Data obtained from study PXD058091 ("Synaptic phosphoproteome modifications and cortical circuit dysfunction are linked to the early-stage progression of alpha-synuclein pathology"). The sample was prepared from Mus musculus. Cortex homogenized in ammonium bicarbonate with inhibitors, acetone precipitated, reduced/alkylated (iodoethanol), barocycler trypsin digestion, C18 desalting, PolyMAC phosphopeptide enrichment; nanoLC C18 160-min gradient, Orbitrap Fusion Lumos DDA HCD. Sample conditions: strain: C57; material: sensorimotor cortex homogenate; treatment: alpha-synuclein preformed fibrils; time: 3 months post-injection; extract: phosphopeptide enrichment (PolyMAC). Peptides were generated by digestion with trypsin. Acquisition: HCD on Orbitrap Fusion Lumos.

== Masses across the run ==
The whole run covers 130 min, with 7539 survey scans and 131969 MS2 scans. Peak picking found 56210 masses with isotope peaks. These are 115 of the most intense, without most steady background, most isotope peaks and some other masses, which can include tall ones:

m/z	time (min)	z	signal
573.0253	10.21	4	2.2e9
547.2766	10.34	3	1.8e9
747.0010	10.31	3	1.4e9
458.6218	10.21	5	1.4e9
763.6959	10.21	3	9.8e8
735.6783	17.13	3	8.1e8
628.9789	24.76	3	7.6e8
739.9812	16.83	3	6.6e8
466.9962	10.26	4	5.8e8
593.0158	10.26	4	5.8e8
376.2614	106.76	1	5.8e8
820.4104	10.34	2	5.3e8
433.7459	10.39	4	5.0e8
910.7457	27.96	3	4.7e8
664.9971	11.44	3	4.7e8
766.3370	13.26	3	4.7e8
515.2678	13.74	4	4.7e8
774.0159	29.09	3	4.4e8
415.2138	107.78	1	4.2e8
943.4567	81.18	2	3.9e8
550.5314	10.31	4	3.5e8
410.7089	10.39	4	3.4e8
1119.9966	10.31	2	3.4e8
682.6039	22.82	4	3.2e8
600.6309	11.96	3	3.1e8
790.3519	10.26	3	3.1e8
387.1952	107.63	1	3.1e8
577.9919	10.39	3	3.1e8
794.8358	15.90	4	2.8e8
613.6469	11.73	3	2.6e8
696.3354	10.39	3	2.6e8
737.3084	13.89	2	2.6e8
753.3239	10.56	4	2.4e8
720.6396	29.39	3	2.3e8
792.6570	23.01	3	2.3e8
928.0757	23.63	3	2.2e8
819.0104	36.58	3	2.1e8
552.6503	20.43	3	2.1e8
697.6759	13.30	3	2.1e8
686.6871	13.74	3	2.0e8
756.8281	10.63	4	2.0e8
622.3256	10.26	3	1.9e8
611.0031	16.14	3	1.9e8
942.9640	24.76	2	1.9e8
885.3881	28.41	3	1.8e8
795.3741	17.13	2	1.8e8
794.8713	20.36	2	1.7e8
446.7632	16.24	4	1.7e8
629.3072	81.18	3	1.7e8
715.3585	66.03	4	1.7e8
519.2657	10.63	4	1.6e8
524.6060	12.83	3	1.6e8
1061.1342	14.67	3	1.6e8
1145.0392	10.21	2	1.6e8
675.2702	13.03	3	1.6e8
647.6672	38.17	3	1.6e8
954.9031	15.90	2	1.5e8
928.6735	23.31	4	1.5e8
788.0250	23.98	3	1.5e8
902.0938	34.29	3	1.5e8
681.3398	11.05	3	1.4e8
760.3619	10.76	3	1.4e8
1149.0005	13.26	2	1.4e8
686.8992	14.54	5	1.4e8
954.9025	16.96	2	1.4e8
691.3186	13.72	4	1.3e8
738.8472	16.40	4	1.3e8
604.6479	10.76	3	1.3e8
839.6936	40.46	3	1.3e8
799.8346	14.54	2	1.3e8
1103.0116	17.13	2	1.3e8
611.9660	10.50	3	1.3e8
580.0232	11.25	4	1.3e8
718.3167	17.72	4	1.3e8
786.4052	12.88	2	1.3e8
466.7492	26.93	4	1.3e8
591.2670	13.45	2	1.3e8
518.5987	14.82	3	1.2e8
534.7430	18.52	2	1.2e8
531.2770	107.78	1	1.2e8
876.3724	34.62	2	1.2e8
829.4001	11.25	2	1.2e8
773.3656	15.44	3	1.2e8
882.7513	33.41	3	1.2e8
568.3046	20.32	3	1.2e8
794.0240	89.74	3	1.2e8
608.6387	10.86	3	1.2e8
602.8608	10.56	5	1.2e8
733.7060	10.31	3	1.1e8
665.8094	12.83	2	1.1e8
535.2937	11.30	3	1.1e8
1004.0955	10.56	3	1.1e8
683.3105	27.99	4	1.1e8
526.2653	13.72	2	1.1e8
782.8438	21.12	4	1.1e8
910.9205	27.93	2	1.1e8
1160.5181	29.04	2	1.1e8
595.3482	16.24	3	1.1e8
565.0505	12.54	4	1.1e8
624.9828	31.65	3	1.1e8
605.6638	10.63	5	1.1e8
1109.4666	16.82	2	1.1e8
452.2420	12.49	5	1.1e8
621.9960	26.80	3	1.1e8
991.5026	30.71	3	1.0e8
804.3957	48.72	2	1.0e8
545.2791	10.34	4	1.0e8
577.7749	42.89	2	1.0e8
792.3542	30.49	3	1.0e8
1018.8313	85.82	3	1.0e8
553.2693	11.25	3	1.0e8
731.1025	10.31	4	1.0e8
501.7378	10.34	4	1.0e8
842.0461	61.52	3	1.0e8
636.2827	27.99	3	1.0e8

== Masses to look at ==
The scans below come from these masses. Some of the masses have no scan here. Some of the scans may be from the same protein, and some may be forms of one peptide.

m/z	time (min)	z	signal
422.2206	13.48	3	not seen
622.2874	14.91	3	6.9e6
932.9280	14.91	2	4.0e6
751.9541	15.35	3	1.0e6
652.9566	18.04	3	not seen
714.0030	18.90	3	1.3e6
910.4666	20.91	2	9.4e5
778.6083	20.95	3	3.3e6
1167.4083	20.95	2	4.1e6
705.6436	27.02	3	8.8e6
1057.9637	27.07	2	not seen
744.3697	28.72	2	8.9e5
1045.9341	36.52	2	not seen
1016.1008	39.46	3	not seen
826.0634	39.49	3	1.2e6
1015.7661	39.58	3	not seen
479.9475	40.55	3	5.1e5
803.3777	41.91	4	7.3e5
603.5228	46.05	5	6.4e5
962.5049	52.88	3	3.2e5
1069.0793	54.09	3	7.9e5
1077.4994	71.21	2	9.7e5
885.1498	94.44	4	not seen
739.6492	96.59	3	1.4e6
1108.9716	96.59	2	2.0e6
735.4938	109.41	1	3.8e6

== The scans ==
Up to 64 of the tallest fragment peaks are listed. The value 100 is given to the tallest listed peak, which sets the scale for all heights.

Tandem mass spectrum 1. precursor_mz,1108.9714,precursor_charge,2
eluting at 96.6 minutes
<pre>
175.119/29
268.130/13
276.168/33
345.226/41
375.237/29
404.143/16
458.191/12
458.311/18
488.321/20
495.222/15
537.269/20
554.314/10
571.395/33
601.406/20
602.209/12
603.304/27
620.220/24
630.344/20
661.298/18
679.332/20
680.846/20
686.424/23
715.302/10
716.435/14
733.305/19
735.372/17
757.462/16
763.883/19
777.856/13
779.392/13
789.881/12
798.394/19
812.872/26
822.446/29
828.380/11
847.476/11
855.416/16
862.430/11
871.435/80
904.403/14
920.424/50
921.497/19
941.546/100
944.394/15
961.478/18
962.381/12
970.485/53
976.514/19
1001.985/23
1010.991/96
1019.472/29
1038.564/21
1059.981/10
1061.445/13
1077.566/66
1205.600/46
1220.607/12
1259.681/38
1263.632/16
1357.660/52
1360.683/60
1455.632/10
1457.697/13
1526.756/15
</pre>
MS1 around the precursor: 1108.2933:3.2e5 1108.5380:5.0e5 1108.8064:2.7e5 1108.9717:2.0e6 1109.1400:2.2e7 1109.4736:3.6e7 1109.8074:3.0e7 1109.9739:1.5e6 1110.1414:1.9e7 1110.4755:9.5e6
Peak assignments:
- y1 +R, 175.119
- y2 +T, 276.168
- y3 +V, 375.237
- y4 +L, 488.321
- y5 +L, 601.406
- y6 +D, 716.435
- y7 +M, 847.476
- y8 +E, 976.514
- y9 +T, 1077.566
- y11 +GE, 1263.632
- y12 +P, 1360.683
- y12++, 680.846
- y14++ +PS[Phospho], 812.872
- y14-H3PO4, 1526.756
- y14-H3PO4++, 763.883
- y16-H3PO4++, 904.403
- y16-H2O++, 944.394
- b5-H3PO4, 495.222
- precursor-H3PO4++, 1059.981
Best match: [Gln->pyro-Glu]-QSLNS[Phospho]PS[Phospho]PGETEMDLLVTR
Match confidence: probable, 90%
Runners-up: [Gln->pyro-Glu]-QS[Phospho]LNSPS[Phospho]PGETEMDLLVTR, unlikely, 5%

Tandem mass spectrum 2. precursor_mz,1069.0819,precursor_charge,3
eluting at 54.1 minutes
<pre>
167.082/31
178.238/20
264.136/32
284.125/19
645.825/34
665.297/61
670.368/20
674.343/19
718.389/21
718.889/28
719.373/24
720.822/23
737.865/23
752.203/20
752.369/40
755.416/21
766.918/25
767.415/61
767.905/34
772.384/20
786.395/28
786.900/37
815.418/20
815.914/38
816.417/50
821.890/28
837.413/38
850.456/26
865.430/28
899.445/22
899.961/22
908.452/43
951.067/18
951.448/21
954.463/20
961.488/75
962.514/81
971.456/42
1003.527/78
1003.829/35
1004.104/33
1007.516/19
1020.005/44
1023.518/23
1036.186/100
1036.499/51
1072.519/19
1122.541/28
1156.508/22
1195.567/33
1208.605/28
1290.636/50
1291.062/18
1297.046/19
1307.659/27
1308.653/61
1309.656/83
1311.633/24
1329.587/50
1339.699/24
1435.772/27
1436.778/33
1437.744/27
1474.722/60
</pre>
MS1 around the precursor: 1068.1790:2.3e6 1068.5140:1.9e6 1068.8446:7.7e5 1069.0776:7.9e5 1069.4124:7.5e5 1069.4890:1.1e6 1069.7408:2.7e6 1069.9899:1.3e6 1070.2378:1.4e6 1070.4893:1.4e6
Peak assignments: no assignments
Best match: unidentified

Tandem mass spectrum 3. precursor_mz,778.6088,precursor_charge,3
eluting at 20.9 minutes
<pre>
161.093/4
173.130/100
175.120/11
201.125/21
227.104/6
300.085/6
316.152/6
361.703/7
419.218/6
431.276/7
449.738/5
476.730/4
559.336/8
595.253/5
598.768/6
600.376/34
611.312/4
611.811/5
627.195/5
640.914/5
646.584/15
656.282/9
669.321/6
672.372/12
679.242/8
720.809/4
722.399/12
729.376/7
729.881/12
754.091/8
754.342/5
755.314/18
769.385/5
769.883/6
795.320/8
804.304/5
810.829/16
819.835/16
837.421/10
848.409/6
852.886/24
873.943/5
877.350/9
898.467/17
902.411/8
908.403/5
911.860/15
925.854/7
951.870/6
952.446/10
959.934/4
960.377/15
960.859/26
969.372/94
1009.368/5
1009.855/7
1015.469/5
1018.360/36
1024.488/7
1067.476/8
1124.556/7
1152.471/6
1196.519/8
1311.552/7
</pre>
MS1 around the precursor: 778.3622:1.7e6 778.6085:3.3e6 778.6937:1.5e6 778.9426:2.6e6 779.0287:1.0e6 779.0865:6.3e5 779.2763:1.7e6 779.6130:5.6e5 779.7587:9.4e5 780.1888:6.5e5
Peak assignments:
- y1 +R, 175.120
- y3 +QK, 431.276
- y4 +Q, 559.336
- y5 +Y, 722.399
- y5++, 361.703
- y6 +D, 837.421
- y6++, 419.218
- y7 +D, 952.446
- y7++, 476.730
- y8 +D, 1067.476
- y9 +E, 1196.519
- y9++, 598.768
- y10 +D, 1311.552
- y10++, 656.282
- y11++ +E, 720.809
- y12++ +S[Phospho], 804.304
- b2 +SL, 201.125
- b3 +D, 316.152
- y12-H3PO4++, 755.314
- y13-H3PO4++, 819.835
- y14-H3PO4++, 877.350
- y16-H3PO4++, 1018.360
- a2, 173.130
Best match: SLDS[Phospho]DES[Phospho]EDEDDDYQQKR
Match confidence: confident, 99%

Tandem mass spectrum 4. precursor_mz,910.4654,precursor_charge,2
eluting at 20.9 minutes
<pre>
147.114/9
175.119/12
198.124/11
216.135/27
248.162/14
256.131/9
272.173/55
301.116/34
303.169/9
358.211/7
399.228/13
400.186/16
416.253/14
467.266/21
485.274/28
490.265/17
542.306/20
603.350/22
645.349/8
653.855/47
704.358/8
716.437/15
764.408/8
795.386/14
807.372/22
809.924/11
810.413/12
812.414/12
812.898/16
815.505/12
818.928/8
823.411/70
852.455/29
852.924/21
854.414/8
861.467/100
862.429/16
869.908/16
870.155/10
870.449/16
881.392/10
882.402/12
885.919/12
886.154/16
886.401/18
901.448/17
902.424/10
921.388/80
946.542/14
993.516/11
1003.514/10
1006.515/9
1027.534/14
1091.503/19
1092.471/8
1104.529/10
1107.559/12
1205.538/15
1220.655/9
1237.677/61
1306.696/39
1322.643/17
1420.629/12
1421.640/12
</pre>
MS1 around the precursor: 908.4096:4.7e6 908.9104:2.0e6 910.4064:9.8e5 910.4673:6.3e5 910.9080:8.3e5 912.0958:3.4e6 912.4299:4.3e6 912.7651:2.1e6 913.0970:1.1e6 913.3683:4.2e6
Peak assignments:
- y1 +K, 147.114
- y2 +T, 248.162
- y4 +NQ, 490.265
- y5 +L, 603.350
- y6 +I, 716.437
- y7 +V, 815.505
- y8 +M, 946.542
- y9++ +H, 542.306
- y11 +PG, 1237.677
- y14++ +SKS[Phospho], 810.413
- b4, 416.253
- y3-H2O, 358.211
- y11-NH3, 1220.655
- y12-H3PO4, 1306.696
- y12-H3PO4++, 653.855
- b4-NH3, 399.228
- b5-H3PO4, 485.274
- b10-H3PO4, 1006.515
- int(SSK), 303.169
Best match: ISSKS[Phospho]PGHMVILNQTK
Match confidence: confident, 99%

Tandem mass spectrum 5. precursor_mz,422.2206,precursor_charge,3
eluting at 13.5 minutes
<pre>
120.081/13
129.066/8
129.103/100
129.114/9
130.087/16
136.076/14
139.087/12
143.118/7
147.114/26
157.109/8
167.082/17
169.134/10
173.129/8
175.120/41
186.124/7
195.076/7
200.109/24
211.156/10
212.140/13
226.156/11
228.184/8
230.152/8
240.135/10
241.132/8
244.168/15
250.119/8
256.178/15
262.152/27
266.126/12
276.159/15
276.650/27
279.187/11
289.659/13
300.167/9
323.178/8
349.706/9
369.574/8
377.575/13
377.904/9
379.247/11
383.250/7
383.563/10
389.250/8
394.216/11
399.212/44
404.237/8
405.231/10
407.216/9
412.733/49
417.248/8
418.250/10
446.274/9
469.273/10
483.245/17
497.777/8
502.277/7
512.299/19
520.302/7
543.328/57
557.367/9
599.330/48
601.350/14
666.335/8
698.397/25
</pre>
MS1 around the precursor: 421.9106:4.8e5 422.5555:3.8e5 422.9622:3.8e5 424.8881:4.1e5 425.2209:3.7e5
Peak assignments:
- y1 +R, 175.120
- y2 +S, 262.152
- y3 +H, 399.212
- y3++, 200.109
- y4 +L, 512.299
- y5 +S, 599.330
- y5++, 300.167
- y6 +V, 698.397
- y6++, 349.706
- b2 +KT, 230.152
- b6, 666.335
- y1-H2O, 157.109
- b2-H2O, 212.140
- b5-H3PO4, 469.273
- imm. R, 129.114
Best match: KTS[Phospho]GLVSLHSR
Match confidence: probable, 95%

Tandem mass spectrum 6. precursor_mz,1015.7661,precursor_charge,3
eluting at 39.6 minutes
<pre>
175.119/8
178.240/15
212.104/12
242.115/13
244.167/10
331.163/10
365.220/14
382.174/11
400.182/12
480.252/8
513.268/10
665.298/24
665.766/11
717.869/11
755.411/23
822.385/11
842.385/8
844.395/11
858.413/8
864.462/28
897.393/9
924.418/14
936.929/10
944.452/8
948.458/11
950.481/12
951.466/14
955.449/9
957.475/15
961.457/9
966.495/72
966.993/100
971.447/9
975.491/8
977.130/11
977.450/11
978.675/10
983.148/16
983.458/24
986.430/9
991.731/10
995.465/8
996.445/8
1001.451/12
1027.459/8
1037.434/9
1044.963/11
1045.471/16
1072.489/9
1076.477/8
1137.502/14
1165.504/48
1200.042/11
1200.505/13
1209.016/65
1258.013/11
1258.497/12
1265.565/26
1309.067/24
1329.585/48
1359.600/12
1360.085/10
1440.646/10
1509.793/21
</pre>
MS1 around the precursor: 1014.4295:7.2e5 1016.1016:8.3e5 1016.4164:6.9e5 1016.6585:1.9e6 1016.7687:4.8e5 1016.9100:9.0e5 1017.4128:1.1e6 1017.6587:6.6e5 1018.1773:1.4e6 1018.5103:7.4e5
Peak assignments:
- y3 +AFK, 365.220
- y4 +D, 480.252
- y6 +FK, 755.411
- y9 +SDD, 1072.489
- y11 +PC[Carbamidomethyl], 1329.585
- y11++, 665.298
- y16++, 936.929
- y17++ +E, 1001.451
- y18++ +S, 1044.963
- y22++, 1258.013
- b4, 331.163
- y21-H3PO4++, 1165.504
- y22-H3PO4++, 1209.016
- y23-H3PO4++, 1265.565
- y24-H3PO4++, 1309.067
- y25-H3PO4++, 1359.600
- b3-H2O, 212.104
- b5-H2O, 400.182
- b6-H2O, 513.268
- y18++ iso1, 1045.471
Best match: ASATSLSGS[Phospho]DSETEGKQPC[Carbamidomethyl]SDDFKDAFK
Match confidence: likely, 80%
Runners-up: ASATSLSGSDS[Phospho]ETEGKQPC[Carbamidomethyl]SDDFKDAFK, unlikely, 5%

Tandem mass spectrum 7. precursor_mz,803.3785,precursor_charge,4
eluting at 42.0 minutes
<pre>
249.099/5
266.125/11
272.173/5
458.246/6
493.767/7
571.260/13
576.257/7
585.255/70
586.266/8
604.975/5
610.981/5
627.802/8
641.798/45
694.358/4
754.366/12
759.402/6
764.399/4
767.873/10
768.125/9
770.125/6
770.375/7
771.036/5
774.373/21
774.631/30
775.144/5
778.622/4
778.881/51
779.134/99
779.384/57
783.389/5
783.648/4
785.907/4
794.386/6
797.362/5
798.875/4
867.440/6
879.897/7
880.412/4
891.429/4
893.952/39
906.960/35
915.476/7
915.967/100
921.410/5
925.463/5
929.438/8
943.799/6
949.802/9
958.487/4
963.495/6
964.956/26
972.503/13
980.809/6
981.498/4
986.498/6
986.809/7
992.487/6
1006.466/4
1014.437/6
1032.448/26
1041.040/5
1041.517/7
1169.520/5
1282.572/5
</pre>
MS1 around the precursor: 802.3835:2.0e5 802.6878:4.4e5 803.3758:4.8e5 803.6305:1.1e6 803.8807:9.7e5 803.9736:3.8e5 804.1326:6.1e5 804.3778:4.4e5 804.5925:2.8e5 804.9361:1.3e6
Peak assignments:
- y2 +PR, 272.173
- y8, 915.476
- y8++, 458.246
- y9++ +A, 493.767
- y11++ +TS[Phospho], 627.802
- y17++, 964.956
- b2 +HQ, 266.125
- b9, 1032.448
- b10 +H, 1169.520
- b10++, 585.255
- b11 +L, 1282.572
- b11++, 641.798
- b15++, 879.897
- b16++ +V, 929.438
- y15-H3PO4++, 785.907
- y16-H3PO4++, 867.440
- y17-H3PO4++, 915.967
- y18-H3PO4++, 972.503
- y19-H3PO4++, 1041.040
- b2-NH3, 249.099
- b9-H2O, 1014.437
- b10-H2O++, 576.257
- precursor-H3PO4++++, 778.881
- precursor-H2O++++, 798.875
- precursor-H3PO4++++ iso1, 779.134
- precursor-H3PO4++++ iso2, 779.384
Best match: HQETYGSTQHLPYSEVVTS[Phospho]APGTMTRPR
Match confidence: possible, 55%
Runners-up: HQETYGSTQHLPYSEVVT[Phospho]SAPGTMTRPR, unlikely, 20%; HQETYGSTQHLPYS[Phospho]EVVTSAPGTMTRPR, unlikely, 15%

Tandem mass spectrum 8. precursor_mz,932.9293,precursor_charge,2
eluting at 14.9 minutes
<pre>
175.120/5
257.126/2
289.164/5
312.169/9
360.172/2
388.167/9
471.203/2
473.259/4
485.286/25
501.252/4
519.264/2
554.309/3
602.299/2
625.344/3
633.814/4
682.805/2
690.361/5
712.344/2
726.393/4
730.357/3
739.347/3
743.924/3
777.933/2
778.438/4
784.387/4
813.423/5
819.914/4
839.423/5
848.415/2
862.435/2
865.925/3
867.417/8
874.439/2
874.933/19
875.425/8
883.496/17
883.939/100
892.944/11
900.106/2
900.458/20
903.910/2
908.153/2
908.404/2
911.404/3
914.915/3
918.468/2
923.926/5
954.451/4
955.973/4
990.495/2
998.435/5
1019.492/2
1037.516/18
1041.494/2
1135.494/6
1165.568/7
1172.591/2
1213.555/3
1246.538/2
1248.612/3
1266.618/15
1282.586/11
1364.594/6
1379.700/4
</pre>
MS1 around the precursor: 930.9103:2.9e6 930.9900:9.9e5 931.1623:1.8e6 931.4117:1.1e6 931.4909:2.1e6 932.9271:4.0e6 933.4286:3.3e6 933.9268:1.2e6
Peak assignments:
- y1 +R, 175.120
- y2 +N, 289.164
- y4 +PV, 485.286
- y8, 911.404
- y9 +S, 998.435
- y10 +H, 1135.494
- y12 +TQ, 1364.594
- y12++, 682.805
- y13++ +I, 739.347
- b4, 257.126
- b5 +M, 388.167
- b6 +I, 501.252
- b7 +T, 602.299
- b8 +Q, 730.357
- b9 +H, 867.417
- b10 +S, 954.451
- y5-H3PO4, 554.309
- y6-H3PO4, 625.344
- y7-H3PO4, 726.393
- y8-H3PO4, 813.423
- y9-H3PO4, 900.458
- y10-H3PO4, 1037.516
- y10-H3PO4++, 519.264
- y11-H3PO4, 1165.568
- y11-NH3, 1246.538
- y12-H3PO4, 1266.618
- y12-H3PO4++, 633.814
- y13-H3PO4, 1379.700
- y13-H3PO4++, 690.361
- y15-H3PO4++, 784.387
- y16-H3PO4++, 819.914
- y17-H3PO4++, 848.415
- b8-H2O, 712.344
- b14-H3PO4, 1282.586
- a5, 360.172
- a6, 473.259
- a9, 839.423
- precursor-H3PO4++, 883.939
- precursor-H2O++, 923.926
Best match: AGAGMITQHSSTAS[Phospho]PVNR
Match confidence: confident, 99%

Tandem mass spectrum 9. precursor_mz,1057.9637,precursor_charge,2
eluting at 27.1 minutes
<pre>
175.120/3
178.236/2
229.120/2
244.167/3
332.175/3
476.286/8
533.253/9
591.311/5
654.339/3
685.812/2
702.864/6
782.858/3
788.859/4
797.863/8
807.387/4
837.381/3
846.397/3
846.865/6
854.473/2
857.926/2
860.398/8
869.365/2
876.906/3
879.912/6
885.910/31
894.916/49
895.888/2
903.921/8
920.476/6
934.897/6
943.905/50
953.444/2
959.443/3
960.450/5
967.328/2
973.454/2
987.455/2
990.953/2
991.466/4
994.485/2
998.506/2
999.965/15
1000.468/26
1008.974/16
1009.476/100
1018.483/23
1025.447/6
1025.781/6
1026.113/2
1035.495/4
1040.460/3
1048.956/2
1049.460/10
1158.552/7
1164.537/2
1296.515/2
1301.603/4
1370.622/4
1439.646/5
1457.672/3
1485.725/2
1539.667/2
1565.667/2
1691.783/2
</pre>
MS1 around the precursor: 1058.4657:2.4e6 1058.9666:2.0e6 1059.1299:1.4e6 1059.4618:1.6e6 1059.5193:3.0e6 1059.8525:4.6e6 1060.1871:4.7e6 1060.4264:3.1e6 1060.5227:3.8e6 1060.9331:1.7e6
Peak assignments:
- y1 +R, 175.120
- y4 +LST, 476.286
- y5 +D, 591.311
- y7 +TD, 807.387
- y8 +L, 920.476
- y9 +D, 1035.495
- y10 +E, 1164.537
- y11 +H, 1301.603
- y16++, 943.905
- b2 +VE, 229.120
- y9-NH3, 1018.483
- y12-H3PO4, 1370.622
- y12-H3PO4++, 685.812
- y14-H3PO4++, 797.863
- y15-H3PO4, 1691.783
- y15-H3PO4++, 846.397
- y16-H3PO4++, 894.916
- y16-H2O++, 934.897
- y17-H3PO4++, 959.443
- precursor-H3PO4++, 1008.974
- precursor-H2O++, 1048.956
- int(PPH), 332.175
Best match: VEPPHSS[Phospho]HEDLTDDLSTR
Match confidence: probable, 95%

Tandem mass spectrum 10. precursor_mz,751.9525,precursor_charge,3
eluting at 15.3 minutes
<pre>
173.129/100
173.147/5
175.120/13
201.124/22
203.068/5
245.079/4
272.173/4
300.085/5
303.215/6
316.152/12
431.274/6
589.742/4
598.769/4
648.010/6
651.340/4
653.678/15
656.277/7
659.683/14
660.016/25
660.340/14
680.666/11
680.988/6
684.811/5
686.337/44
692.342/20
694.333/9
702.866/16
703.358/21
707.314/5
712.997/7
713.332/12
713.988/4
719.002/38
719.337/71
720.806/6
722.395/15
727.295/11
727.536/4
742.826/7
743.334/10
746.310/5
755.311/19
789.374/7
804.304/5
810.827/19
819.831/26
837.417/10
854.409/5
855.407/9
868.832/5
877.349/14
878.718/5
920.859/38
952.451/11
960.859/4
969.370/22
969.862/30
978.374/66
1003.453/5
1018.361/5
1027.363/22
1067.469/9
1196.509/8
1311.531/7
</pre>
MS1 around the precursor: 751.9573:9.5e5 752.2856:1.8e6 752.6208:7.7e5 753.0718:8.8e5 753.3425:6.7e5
Compared with scan 3, this peptide measures about 79.97 Da lighter. The peaks in common include that scan's y7, y8, y9, y9++, y10, y10++, y11++ and y12++.
Peak assignments:
- y1 +R, 175.120
- y2 +K, 303.215
- y3 +Q, 431.274
- y5 +YQ, 722.395
- y6 +D, 837.417
- y7 +D, 952.451
- y8 +D, 1067.469
- y9 +E, 1196.509
- y9++, 598.769
- y10 +D, 1311.531
- y10++, 656.277
- y11++ +E, 720.806
- y12++ +S[Phospho], 804.304
- y13++ +E, 868.832
- y15++ +SD, 969.862
- y16++ +D, 1027.363
- b2 +SL, 201.124
- b3 +D, 316.152
- y12-H3PO4++, 755.311
- y13-H3PO4++, 819.831
- y14-H3PO4++, 877.349
- y15-H3PO4++, 920.859
- y15-H2O++, 960.859
- y16-H3PO4++, 978.374
- y16-H2O++, 1018.361
- a2, 173.129
- int(DS), 203.068
- int(DE), 245.079
Best match: SLDSDES[Phospho]EDEDDDYQQKR
Match confidence: confident, 99%

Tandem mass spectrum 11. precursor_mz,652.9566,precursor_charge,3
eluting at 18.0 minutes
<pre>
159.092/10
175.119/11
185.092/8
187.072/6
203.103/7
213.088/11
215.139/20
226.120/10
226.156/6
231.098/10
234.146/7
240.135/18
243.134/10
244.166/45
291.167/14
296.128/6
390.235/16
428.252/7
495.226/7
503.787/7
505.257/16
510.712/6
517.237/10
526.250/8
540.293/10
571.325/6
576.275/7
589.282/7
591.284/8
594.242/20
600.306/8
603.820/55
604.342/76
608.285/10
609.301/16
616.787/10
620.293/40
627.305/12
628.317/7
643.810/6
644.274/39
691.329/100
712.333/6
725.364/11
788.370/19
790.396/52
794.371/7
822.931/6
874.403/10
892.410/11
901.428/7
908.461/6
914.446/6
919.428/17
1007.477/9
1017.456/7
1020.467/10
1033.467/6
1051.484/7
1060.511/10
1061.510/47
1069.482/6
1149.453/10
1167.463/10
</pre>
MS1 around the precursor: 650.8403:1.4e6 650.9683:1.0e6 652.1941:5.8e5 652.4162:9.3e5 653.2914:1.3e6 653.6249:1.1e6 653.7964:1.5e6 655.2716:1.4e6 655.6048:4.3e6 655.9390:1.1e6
Peak assignments:
- y2 +SK, 234.146
- y3 +G, 291.167
- y4 +V, 390.235
- y5 +D, 505.257
- y6 +D, 620.293
- y7 +A, 691.329
- y8 +V, 790.396
- y9 +E, 919.428
- y12++ +PDT, 616.787
- b10, 1167.463
- y9-H2O, 901.428
- b2-H2O, 240.135
- b6-H3PO4, 627.305
- b9-H2O++, 510.712
- b10-H3PO4, 1069.482
- b10-H2O, 1149.453
Best match: EKGQTT[Phospho]PDTEVADDVGSK
Match confidence: possible, 60%
Runners-up: EKGQT[Phospho]TPDTEVADDVGSK, unlikely, 35%

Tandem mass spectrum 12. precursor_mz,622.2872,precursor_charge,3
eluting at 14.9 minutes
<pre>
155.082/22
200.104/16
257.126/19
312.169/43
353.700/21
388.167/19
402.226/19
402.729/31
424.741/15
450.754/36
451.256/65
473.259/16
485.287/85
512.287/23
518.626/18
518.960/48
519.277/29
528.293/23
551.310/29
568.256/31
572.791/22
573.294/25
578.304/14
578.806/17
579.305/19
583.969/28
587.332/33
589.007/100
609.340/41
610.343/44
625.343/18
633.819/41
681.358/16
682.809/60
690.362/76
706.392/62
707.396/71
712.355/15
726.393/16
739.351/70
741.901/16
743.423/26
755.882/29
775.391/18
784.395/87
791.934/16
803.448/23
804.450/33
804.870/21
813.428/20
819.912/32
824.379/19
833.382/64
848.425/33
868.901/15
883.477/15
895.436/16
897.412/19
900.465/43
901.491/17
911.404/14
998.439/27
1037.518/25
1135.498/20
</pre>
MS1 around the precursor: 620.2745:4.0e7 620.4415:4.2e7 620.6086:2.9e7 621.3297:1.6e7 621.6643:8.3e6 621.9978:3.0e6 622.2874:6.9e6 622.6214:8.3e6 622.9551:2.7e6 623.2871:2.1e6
Same neutral mass as scan 8, at another charge and at about the same time. Shared peaks include scan 8's b4, b5, y4, y8, y9, y10, y12++ and y13++.
Peak assignments:
- y4, 485.287
- y7 +TAS[Phospho], 824.379
- y8 +S, 911.404
- y9 +S, 998.439
- y10 +H, 1135.498
- y10++, 568.256
- y12++ +TQ, 682.809
- y13++ +I, 739.351
- y14++ +M, 804.870
- y15++ +G, 833.382
- y16++ +A, 868.901
- y17++ +G, 897.412
- b3 +AGA, 200.104
- b4 +G, 257.126
- b5 +M, 388.167
- y6-H3PO4, 625.343
- y7-H3PO4, 726.393
- y8-H3PO4, 813.428
- y9-H3PO4, 900.465
- y10-H3PO4, 1037.518
- y12-H3PO4++, 633.819
- y13-H3PO4++, 690.362
- y14-H3PO4++, 755.882
- y15-H3PO4++, 784.395
- y16-H3PO4++, 819.912
- y17-H3PO4++, 848.425
- b8-H2O, 712.355
Best match: AGAGMITQHSSTAS[Phospho]PVNR
Match confidence: confident, 98%

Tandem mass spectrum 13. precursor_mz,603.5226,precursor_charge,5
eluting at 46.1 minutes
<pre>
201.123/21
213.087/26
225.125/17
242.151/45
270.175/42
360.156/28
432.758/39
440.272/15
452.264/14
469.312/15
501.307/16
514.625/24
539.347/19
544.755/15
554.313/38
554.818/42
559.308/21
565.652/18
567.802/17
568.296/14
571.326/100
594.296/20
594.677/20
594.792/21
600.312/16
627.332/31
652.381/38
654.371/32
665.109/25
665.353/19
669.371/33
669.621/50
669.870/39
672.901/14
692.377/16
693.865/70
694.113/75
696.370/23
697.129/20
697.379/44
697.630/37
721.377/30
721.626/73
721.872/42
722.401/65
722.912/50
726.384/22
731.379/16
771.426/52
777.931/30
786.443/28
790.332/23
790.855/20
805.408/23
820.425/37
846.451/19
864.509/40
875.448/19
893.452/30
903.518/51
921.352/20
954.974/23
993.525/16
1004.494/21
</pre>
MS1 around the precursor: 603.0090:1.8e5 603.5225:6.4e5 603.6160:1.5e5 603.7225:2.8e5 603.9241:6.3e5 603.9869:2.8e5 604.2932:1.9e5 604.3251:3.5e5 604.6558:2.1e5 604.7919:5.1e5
Peak assignments:
- y3 +HRK, 440.272
- y4 +V, 539.347
- y4++, 270.175
- y5 +D, 654.371
- y7 +PL, 864.509
- y7++, 432.758
- y11++, 652.381
- y16+++, 627.332
- b2 +LQ, 242.151
- b11++, 567.802
- y14-H3PO4++, 786.443
- b2-NH3, 225.125
Best match: LQDVIHVQGGSPLQAS[Phospho]PDKVPLDVHRK
Match confidence: probable, 90%

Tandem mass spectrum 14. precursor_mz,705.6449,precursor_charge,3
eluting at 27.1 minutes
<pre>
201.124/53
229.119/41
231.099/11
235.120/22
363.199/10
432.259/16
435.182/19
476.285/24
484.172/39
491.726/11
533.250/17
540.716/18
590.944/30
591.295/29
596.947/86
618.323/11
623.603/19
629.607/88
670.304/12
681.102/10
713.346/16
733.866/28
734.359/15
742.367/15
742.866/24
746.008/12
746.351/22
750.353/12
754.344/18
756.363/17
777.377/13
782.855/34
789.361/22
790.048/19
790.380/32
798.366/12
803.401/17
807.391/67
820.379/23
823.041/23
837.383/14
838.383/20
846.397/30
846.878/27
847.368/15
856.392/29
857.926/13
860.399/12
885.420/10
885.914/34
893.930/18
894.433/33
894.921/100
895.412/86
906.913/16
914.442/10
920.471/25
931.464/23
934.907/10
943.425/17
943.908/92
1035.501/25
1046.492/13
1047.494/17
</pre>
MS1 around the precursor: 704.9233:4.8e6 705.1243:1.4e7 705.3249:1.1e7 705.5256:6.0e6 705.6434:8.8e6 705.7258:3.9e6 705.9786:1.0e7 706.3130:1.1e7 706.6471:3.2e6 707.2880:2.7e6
Peak assignments:
- y3 +STR, 363.199
- y4 +L, 476.285
- y7 +TDD, 807.391
- y8 +L, 920.471
- y9 +D, 1035.501
- y16++, 943.908
- y16+++, 629.607
- b2 +VE, 229.119
- b9++, 540.716
- y15-H3PO4++, 846.397
- y16-H3PO4++, 894.921
- y16-H2O++, 934.907
- b9-H3PO4++, 491.726
- a2, 201.124
Best match: VEPPHSS[Phospho]HEDLTDDLSTR
Match confidence: possible, 45%
Runners-up: VEPPHS[Phospho]SHEDLTDDLSTR, possible, 40%

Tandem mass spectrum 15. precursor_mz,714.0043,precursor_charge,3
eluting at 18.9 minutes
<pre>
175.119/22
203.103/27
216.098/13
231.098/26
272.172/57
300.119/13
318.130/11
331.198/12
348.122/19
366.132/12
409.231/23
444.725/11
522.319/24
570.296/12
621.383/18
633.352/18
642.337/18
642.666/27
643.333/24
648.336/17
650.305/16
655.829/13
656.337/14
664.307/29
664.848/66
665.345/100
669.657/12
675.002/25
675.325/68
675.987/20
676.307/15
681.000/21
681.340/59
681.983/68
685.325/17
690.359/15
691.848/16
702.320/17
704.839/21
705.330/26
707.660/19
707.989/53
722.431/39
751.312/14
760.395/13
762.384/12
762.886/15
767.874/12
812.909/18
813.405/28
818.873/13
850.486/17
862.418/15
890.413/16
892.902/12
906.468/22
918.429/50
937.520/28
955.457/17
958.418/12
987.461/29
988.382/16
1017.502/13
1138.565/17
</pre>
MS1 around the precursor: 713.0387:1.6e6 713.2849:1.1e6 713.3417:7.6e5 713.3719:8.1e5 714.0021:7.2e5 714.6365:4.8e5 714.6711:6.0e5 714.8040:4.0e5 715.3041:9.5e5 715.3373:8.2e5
Peak assignments:
- y1 +R, 175.119
- y2 +P, 272.172
- y3 +H, 409.231
- y4 +L, 522.319
- y5 +V, 621.383
- y6 +T, 722.431
- y7 +Q, 850.486
- y8 +S, 937.520
- b8, 988.382
- b6-H3PO4, 664.307
- precursor-H3PO4+++, 681.340
- precursor-H2O+++, 707.989
Best match: TSSRYS[Phospho]PESQSQTVLHPR
Match confidence: possible, 60%
Runners-up: TSS[Phospho]RYSPESQSQTVLHPR, unlikely, 15%; TS[Phospho]SRYSPESQSQTVLHPR, unlikely, 10%; T[Phospho]SSRYSPESQSQTVLHPR, unlikely, 10%

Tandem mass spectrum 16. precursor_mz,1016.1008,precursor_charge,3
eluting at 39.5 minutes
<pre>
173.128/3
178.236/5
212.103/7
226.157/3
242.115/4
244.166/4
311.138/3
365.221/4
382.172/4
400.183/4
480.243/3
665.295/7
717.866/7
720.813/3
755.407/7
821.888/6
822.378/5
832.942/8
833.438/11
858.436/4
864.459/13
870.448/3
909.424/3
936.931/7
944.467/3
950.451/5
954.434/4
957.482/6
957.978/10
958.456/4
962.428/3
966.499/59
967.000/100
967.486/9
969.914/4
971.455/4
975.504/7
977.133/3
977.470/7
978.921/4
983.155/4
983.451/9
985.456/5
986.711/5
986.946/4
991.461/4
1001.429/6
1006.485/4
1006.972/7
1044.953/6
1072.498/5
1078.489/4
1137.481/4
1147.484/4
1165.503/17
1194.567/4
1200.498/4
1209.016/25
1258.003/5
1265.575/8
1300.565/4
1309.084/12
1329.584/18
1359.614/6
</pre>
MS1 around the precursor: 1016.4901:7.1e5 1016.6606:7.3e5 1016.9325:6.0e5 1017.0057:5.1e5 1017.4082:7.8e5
Peak assignments:
- y3 +AFK, 365.221
- y4 +D, 480.243
- y6 +FK, 755.407
- y7 +D, 870.448
- y8 +D, 985.456
- y9 +S, 1072.498
- y11 +PC[Carbamidomethyl], 1329.584
- y11++, 665.295
- y14++ +GKQ, 821.888
- y16++ +TE, 936.931
- y17++ +E, 1001.429
- y18++ +S, 1044.953
- y22++, 1258.003
- y12-NH3++, 720.813
- y21-H3PO4++, 1165.503
- y22-H3PO4++, 1209.016
- y23-H3PO4++, 1265.575
- y24-H3PO4++, 1309.084
- y25-H3PO4++, 1359.614
- b3-H2O, 212.103
- b5-H2O, 400.183
Best match: ASATSLSGS[Phospho]DSETEGKQPC[Carbamidomethyl]SDDFKDAFK via the M+1 peak
Match confidence: likely, 80%
Runners-up: ASATSLSGSDS[Phospho]ETEGKQPC[Carbamidomethyl]SDDFKDAFK via the M+1 peak, unlikely, 10%; ASATSLS[Phospho]GSDSETEGKQPC[Carbamidomethyl]SDDFKDAFK via the M+1 peak, unlikely, 5%

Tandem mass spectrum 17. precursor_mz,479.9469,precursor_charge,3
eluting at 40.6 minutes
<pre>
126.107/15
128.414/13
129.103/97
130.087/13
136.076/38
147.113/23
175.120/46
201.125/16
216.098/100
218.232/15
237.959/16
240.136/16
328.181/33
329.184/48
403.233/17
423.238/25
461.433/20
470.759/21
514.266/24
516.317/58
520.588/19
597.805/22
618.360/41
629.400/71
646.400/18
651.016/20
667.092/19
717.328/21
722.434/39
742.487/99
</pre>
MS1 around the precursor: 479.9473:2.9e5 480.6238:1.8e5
Peak assignments:
- y1 +R, 175.120
- y3 +DL, 403.233
- y4 +I, 516.317
- y9++, 597.805
Best match: KIT[Phospho]ELRVIDLR via the M+2 peak
Match confidence: possible, 45%
Runners-up: KPEIGHIFLLDR, unlikely, 30%

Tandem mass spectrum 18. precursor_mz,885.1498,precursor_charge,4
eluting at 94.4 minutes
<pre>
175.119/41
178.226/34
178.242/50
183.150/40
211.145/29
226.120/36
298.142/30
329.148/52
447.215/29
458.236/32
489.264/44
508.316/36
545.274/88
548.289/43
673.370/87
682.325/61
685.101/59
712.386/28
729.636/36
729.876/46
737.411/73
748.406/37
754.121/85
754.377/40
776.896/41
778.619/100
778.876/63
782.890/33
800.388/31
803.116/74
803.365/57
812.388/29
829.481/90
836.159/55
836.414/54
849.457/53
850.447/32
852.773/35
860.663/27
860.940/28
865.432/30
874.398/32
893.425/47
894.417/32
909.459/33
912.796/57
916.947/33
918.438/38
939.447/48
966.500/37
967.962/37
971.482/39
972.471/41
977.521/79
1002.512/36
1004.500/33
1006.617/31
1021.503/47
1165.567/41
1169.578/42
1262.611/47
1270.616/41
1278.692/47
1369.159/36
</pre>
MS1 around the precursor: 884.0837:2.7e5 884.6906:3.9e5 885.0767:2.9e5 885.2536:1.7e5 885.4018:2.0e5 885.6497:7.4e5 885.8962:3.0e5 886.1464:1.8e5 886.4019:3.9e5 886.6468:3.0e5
Peak assignments:
- y1 +R, 175.119
- y5, 545.274
- y6 +H, 682.325
- y9 +PVV, 977.521
- y9++, 489.264
- y13++, 673.370
- y14++ +K, 737.411
- y16++ +AI, 829.481
- b4, 329.148
- precursor-H3PO4++++, 860.663
Best match: AAADPFDT[Phospho]S[Phospho]S[Phospho]GS[Phospho]VQLIAIKPSALPVVHPASDR
Match confidence: likely, 75%

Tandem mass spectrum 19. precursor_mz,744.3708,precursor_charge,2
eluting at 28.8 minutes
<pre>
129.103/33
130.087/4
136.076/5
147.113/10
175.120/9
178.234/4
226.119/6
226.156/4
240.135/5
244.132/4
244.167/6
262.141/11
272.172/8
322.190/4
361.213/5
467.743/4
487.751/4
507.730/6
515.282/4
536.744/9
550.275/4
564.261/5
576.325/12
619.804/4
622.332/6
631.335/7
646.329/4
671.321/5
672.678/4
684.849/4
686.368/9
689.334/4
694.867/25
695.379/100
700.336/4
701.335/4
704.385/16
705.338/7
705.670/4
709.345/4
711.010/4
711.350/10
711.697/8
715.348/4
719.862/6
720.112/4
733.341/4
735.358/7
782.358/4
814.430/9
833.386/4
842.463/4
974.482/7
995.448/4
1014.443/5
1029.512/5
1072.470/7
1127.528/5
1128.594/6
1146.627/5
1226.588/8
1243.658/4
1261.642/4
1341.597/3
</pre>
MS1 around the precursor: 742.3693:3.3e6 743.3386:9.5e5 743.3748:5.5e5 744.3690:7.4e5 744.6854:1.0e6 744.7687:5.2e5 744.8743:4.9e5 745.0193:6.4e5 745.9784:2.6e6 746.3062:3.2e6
Peak assignments:
- y1 +K, 147.113
- y2 +D, 262.141
- y3 +V, 361.213
- y7, 814.430
- b9, 1014.443
- b9++, 507.730
- b10 +L, 1127.528
- b10++, 564.261
- b11 +V, 1226.588
- b12 +D, 1341.597
- b12++, 671.321
- y1-H2O, 129.103
- y1-NH3, 130.087
- y2-H2O, 244.132
- b6-H3PO4, 576.325
- b10-H3PO4++, 515.282
- b11-H3PO4, 1128.594
- b12-H3PO4, 1243.658
- b12-H3PO4++, 622.332
- precursor-H3PO4++, 695.379
- precursor-H2O++, 735.358
Best match: PGPRVS[Phospho]PENLVDK
Match confidence: likely, 70%

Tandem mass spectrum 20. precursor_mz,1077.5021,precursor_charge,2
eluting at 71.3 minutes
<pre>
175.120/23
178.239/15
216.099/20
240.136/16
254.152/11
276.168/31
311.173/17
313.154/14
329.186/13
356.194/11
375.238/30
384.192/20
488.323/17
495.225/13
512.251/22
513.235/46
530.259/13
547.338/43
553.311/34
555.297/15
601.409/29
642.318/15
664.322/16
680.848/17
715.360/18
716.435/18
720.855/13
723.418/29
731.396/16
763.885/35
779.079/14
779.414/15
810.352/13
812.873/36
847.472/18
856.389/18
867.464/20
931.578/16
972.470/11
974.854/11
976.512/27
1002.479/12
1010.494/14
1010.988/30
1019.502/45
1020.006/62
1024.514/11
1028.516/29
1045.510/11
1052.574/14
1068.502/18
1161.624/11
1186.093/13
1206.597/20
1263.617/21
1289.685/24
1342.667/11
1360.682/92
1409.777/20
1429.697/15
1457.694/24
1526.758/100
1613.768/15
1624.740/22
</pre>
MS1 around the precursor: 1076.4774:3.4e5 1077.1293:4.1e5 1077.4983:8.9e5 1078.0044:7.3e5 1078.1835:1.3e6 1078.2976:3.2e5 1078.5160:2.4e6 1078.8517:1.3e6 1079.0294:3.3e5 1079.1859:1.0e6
Relative to scan 1, this peptide measures about 62.94 Da lighter. The peaks in common include scan 1's y5, y6, y7, y8, y11, y12, y12++ and y14++.
Peak assignments:
- y1 +R, 175.120
- y2 +T, 276.168
- y3 +V, 375.238
- y4 +L, 488.323
- y5 +L, 601.409
- y6 +D, 716.435
- y7 +M, 847.472
- y8 +E, 976.512
- y10 +ET, 1206.597
- y11 +G, 1263.617
- y12 +P, 1360.682
- y12++, 680.848
- y14 +PS[Phospho], 1624.740
- y14++, 812.873
- y15++ +S, 856.389
- b2 +QS, 216.099
- b3 +L, 329.186
- b5 +NS, 530.259
- y12-H2O, 1342.667
- y13-H3PO4, 1429.697
- y13-H3PO4++, 715.360
- y14-H3PO4, 1526.758
- y14-H3PO4++, 763.885
- b3-H2O, 311.173
- b5-H2O, 512.251
- b5-NH3, 513.235
- precursor-H3PO4++, 1028.516
- precursor-H2O++, 1068.502
Best match: QSLNSPS[Phospho]PGETEMDLLVTR
Match confidence: confident, 99%

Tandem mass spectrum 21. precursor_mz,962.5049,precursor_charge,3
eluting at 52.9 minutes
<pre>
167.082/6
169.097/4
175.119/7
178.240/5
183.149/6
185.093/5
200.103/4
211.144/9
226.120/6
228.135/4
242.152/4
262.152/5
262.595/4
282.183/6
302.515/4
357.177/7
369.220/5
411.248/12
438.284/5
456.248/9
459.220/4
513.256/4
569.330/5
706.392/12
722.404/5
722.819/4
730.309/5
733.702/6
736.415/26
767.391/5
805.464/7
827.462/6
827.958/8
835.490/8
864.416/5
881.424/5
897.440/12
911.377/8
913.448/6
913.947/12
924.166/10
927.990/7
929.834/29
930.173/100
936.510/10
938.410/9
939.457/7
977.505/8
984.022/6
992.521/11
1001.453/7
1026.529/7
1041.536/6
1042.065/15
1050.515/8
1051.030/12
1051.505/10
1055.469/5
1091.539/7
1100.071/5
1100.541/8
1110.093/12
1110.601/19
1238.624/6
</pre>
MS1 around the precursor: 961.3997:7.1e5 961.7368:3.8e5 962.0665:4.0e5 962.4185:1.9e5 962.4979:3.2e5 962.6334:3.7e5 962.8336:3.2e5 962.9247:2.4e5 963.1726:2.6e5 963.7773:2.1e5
Peak assignments:
- y1 +R, 175.119
- y3 +VH, 411.248
- y6 +PLD, 736.415
- y7 +V, 835.490
- b2 +LQ, 242.152
- b3 +D, 357.177
- b4 +V, 456.248
- b5 +I, 569.330
- b6 +H, 706.392
- b7 +V, 805.464
- y13-H3PO4++, 722.404
- y15-H3PO4++, 827.462
- y17-H2O++, 939.457
- y18-H3PO4++, 927.990
- y21-H3PO4++, 1110.093
- precursor-H3PO4+++, 929.834
- y15-H3PO4++ iso1, 827.958
- y21-H3PO4++ iso1, 1110.601
Best match: LQDVIHVQGGSPLQAS[Phospho]PDKVPLDVHR
Match confidence: probable, 85%

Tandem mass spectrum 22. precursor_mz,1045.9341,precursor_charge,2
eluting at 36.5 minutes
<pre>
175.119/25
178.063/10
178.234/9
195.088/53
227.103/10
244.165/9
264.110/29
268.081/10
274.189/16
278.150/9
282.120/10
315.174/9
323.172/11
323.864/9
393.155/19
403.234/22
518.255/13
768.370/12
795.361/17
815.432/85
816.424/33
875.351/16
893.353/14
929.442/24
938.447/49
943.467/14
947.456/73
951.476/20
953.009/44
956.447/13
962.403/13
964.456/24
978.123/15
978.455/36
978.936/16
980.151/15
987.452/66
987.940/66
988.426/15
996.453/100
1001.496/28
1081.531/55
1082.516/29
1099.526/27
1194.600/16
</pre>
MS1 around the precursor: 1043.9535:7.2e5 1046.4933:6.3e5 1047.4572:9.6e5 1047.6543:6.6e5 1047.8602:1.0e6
Peak assignments:
- y1 +R, 175.119
- y2 +V, 274.189
- y3 +E, 403.234
- y4 +D, 518.255
- y7 +PSI, 815.432
- y8 +Q, 943.467
- b2 +GH, 195.088
- b3 +S, 282.120
- b8, 893.353
- y10-H3PO4, 1099.526
- b3-H2O, 264.110
- b4-H2O, 393.155
- b8-H3PO4, 795.361
- precursor-H3PO4++, 996.453
Best match: GHSETS[Phospho]TLSS[Phospho]QPSIDEVR via the M+1 peak
Match confidence: unlikely, 25%
Runners-up: GHSETS[Phospho]TLS[Phospho]SQPSIDEVR via the M+1 peak, unlikely, 20%; GHSET[Phospho]STLSS[Phospho]QPSIDEVR via the M+1 peak, unlikely, 15%; GHSET[Phospho]STLS[Phospho]SQPSIDEVR via the M+1 peak, unlikely, 10%

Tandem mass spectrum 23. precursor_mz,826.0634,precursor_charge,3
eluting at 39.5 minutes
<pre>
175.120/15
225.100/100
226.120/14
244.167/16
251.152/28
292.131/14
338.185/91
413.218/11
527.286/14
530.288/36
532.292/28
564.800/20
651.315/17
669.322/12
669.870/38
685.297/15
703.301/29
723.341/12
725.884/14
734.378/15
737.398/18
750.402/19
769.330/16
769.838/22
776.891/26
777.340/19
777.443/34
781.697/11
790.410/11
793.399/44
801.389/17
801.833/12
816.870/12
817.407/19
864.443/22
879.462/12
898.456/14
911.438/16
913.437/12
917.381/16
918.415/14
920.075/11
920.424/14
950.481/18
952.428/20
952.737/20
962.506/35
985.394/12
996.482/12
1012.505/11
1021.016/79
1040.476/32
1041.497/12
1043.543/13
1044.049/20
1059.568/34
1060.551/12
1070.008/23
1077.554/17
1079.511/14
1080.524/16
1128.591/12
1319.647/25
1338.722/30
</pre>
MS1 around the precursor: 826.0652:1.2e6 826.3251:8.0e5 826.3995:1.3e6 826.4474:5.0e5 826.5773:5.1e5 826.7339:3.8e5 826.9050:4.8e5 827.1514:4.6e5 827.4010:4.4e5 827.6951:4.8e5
Peak assignments:
- y3 +HEK, 413.218
- y7, 737.398
- y9 +PQ, 962.506
- y10 +P, 1059.568
- y10++, 530.288
- y16++, 913.437
- y19++ +PSE, 1070.008
- b2 +SH, 225.100
- b3 +I, 338.185
- b6 +PSE, 651.315
- b8 +PY, 911.438
- b9 +E, 1040.476
- y11-H3PO4, 1128.591
- y11-H3PO4++, 564.800
- y13-H3PO4, 1338.722
- y13-H3PO4++, 669.870
- y16-H3PO4++, 864.443
- y19-H3PO4++, 1021.016
- y20-H3PO4++, 1077.554
- b12-H3PO4, 1319.647
- precursor-H3PO4+++, 793.399
- int(PQ), 226.120
- int(HI), 251.152
- int(PSEPYE), 703.301
Best match: SHIPSEPYEPIS[Phospho]PPQGPAVHEK
Match confidence: probable, 90%

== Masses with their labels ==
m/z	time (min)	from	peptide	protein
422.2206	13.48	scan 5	KTS[Phospho]GLVSLHSR	Prkg2
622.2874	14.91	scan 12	AGAGMITQHSSTAS[Phospho]PVNR	Sltm
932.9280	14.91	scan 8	AGAGMITQHSSTAS[Phospho]PVNR	Sltm
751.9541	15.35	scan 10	SLDSDES[Phospho]EDEDDDYQQKR	Pdap1
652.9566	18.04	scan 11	EKGQTT[Phospho]PDTEVADDVGSK (site uncertain)	Drp2
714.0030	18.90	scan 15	TSSRYS[Phospho]PESQSQTVLHPR (site uncertain)	Ncor1
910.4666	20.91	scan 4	ISSKS[Phospho]PGHMVILNQTK	Sltm
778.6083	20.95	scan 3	SLDS[Phospho]DES[Phospho]EDEDDDYQQKR	Pdap1
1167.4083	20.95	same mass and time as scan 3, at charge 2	SLDS[Phospho]DES[Phospho]EDEDDDYQQKR	Pdap1
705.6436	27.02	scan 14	VEPPHSS[Phospho]HEDLTDDLSTR (site uncertain)	Tmem94
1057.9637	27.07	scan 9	VEPPHSS[Phospho]HEDLTDDLSTR	Tmem94
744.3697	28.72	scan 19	PGPRVS[Phospho]PENLVDK (uncertain)	Ncor1, if the peptide is right
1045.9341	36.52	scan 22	GHSETS[Phospho]TLSS[Phospho]QPSIDEVR via the M+1 peak (only a guess)	RIKEN cDNA D430041D05 gene (A0A2R8VKG2), if the peptide is right
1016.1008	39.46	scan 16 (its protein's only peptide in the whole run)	ASATSLSGS[Phospho]DSETEGKQPC[Carbamidomethyl]SDDFKDAFK via the M+1 peak (site uncertain)	Cmtr1 (rests on one peptide)
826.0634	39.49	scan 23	SHIPSEPYEPIS[Phospho]PPQGPAVHEK	Ncor1
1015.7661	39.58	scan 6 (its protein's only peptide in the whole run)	ASATSLSGS[Phospho]DSETEGKQPC[Carbamidomethyl]SDDFKDAFK (site uncertain)	Cmtr1 (rests on one peptide)
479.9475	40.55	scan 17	KIT[Phospho]ELRVIDLR via the M+2 peak (only a guess)	Sltm, if the peptide is right
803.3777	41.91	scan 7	HQETYGSTQHLPYSEVVTS[Phospho]APGTMTRPR (site uncertain)	RIKEN cDNA D430041D05 gene (A0A2R8VKG2)
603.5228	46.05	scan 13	LQDVIHVQGGSPLQAS[Phospho]PDKVPLDVHRK	Prkg2
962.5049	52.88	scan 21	LQDVIHVQGGSPLQAS[Phospho]PDKVPLDVHR	Prkg2
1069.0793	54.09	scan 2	no label	-
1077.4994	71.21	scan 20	QSLNSPS[Phospho]PGETEMDLLVTR	RIKEN cDNA D430041D05 gene (A0A2R8VKG2)
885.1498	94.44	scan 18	AAADPFDT[Phospho]S[Phospho]S[Phospho]GS[Phospho]VQLIAIKPSALPVVHPASDR (uncertain)	RIKEN cDNA D430041D05 gene (A0A2R8VKG2), if the peptide is right
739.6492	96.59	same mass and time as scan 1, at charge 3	[Gln->pyro-Glu]-QSLNS[Phospho]PS[Phospho]PGETEMDLLVTR (site uncertain)	RIKEN cDNA D430041D05 gene (A0A2R8VKG2)
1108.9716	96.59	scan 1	[Gln->pyro-Glu]-QSLNS[Phospho]PS[Phospho]PGETEMDLLVTR (site uncertain)	RIKEN cDNA D430041D05 gene (A0A2R8VKG2)
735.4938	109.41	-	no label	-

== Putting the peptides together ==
- Scans 1, 7 and 20: 2 peptides of RIKEN cDNA D430041D05 gene (D430041D05Rik, A0A2R8VKG2). These scans cover residues 1725-1743 and 1825-1852 of its 2099 residues. Scans 18 and 22 may belong here too.
- Scans 4, 8 and 12: 2 peptides of SAFB-like transcription modulator (Sltm, Q8CH25). These scans cover residues 548-563 and 986-1003 of its 1031 residues. Scan 17 may belong here too.
- Scans 5, 13 and 21: 3 peptides of cGMP-dependent protein kinase 2 (Prkg2, Q61410). These scans cover residues 82-118 of its 762 residues.
- Scans 15 and 23: 2 peptides of Nuclear receptor corepressor 1 (Ncor1, Q60974). These scans cover residues 2111-2128 and 2154-2175 of its 2453 residues. Scan 19 may belong here too.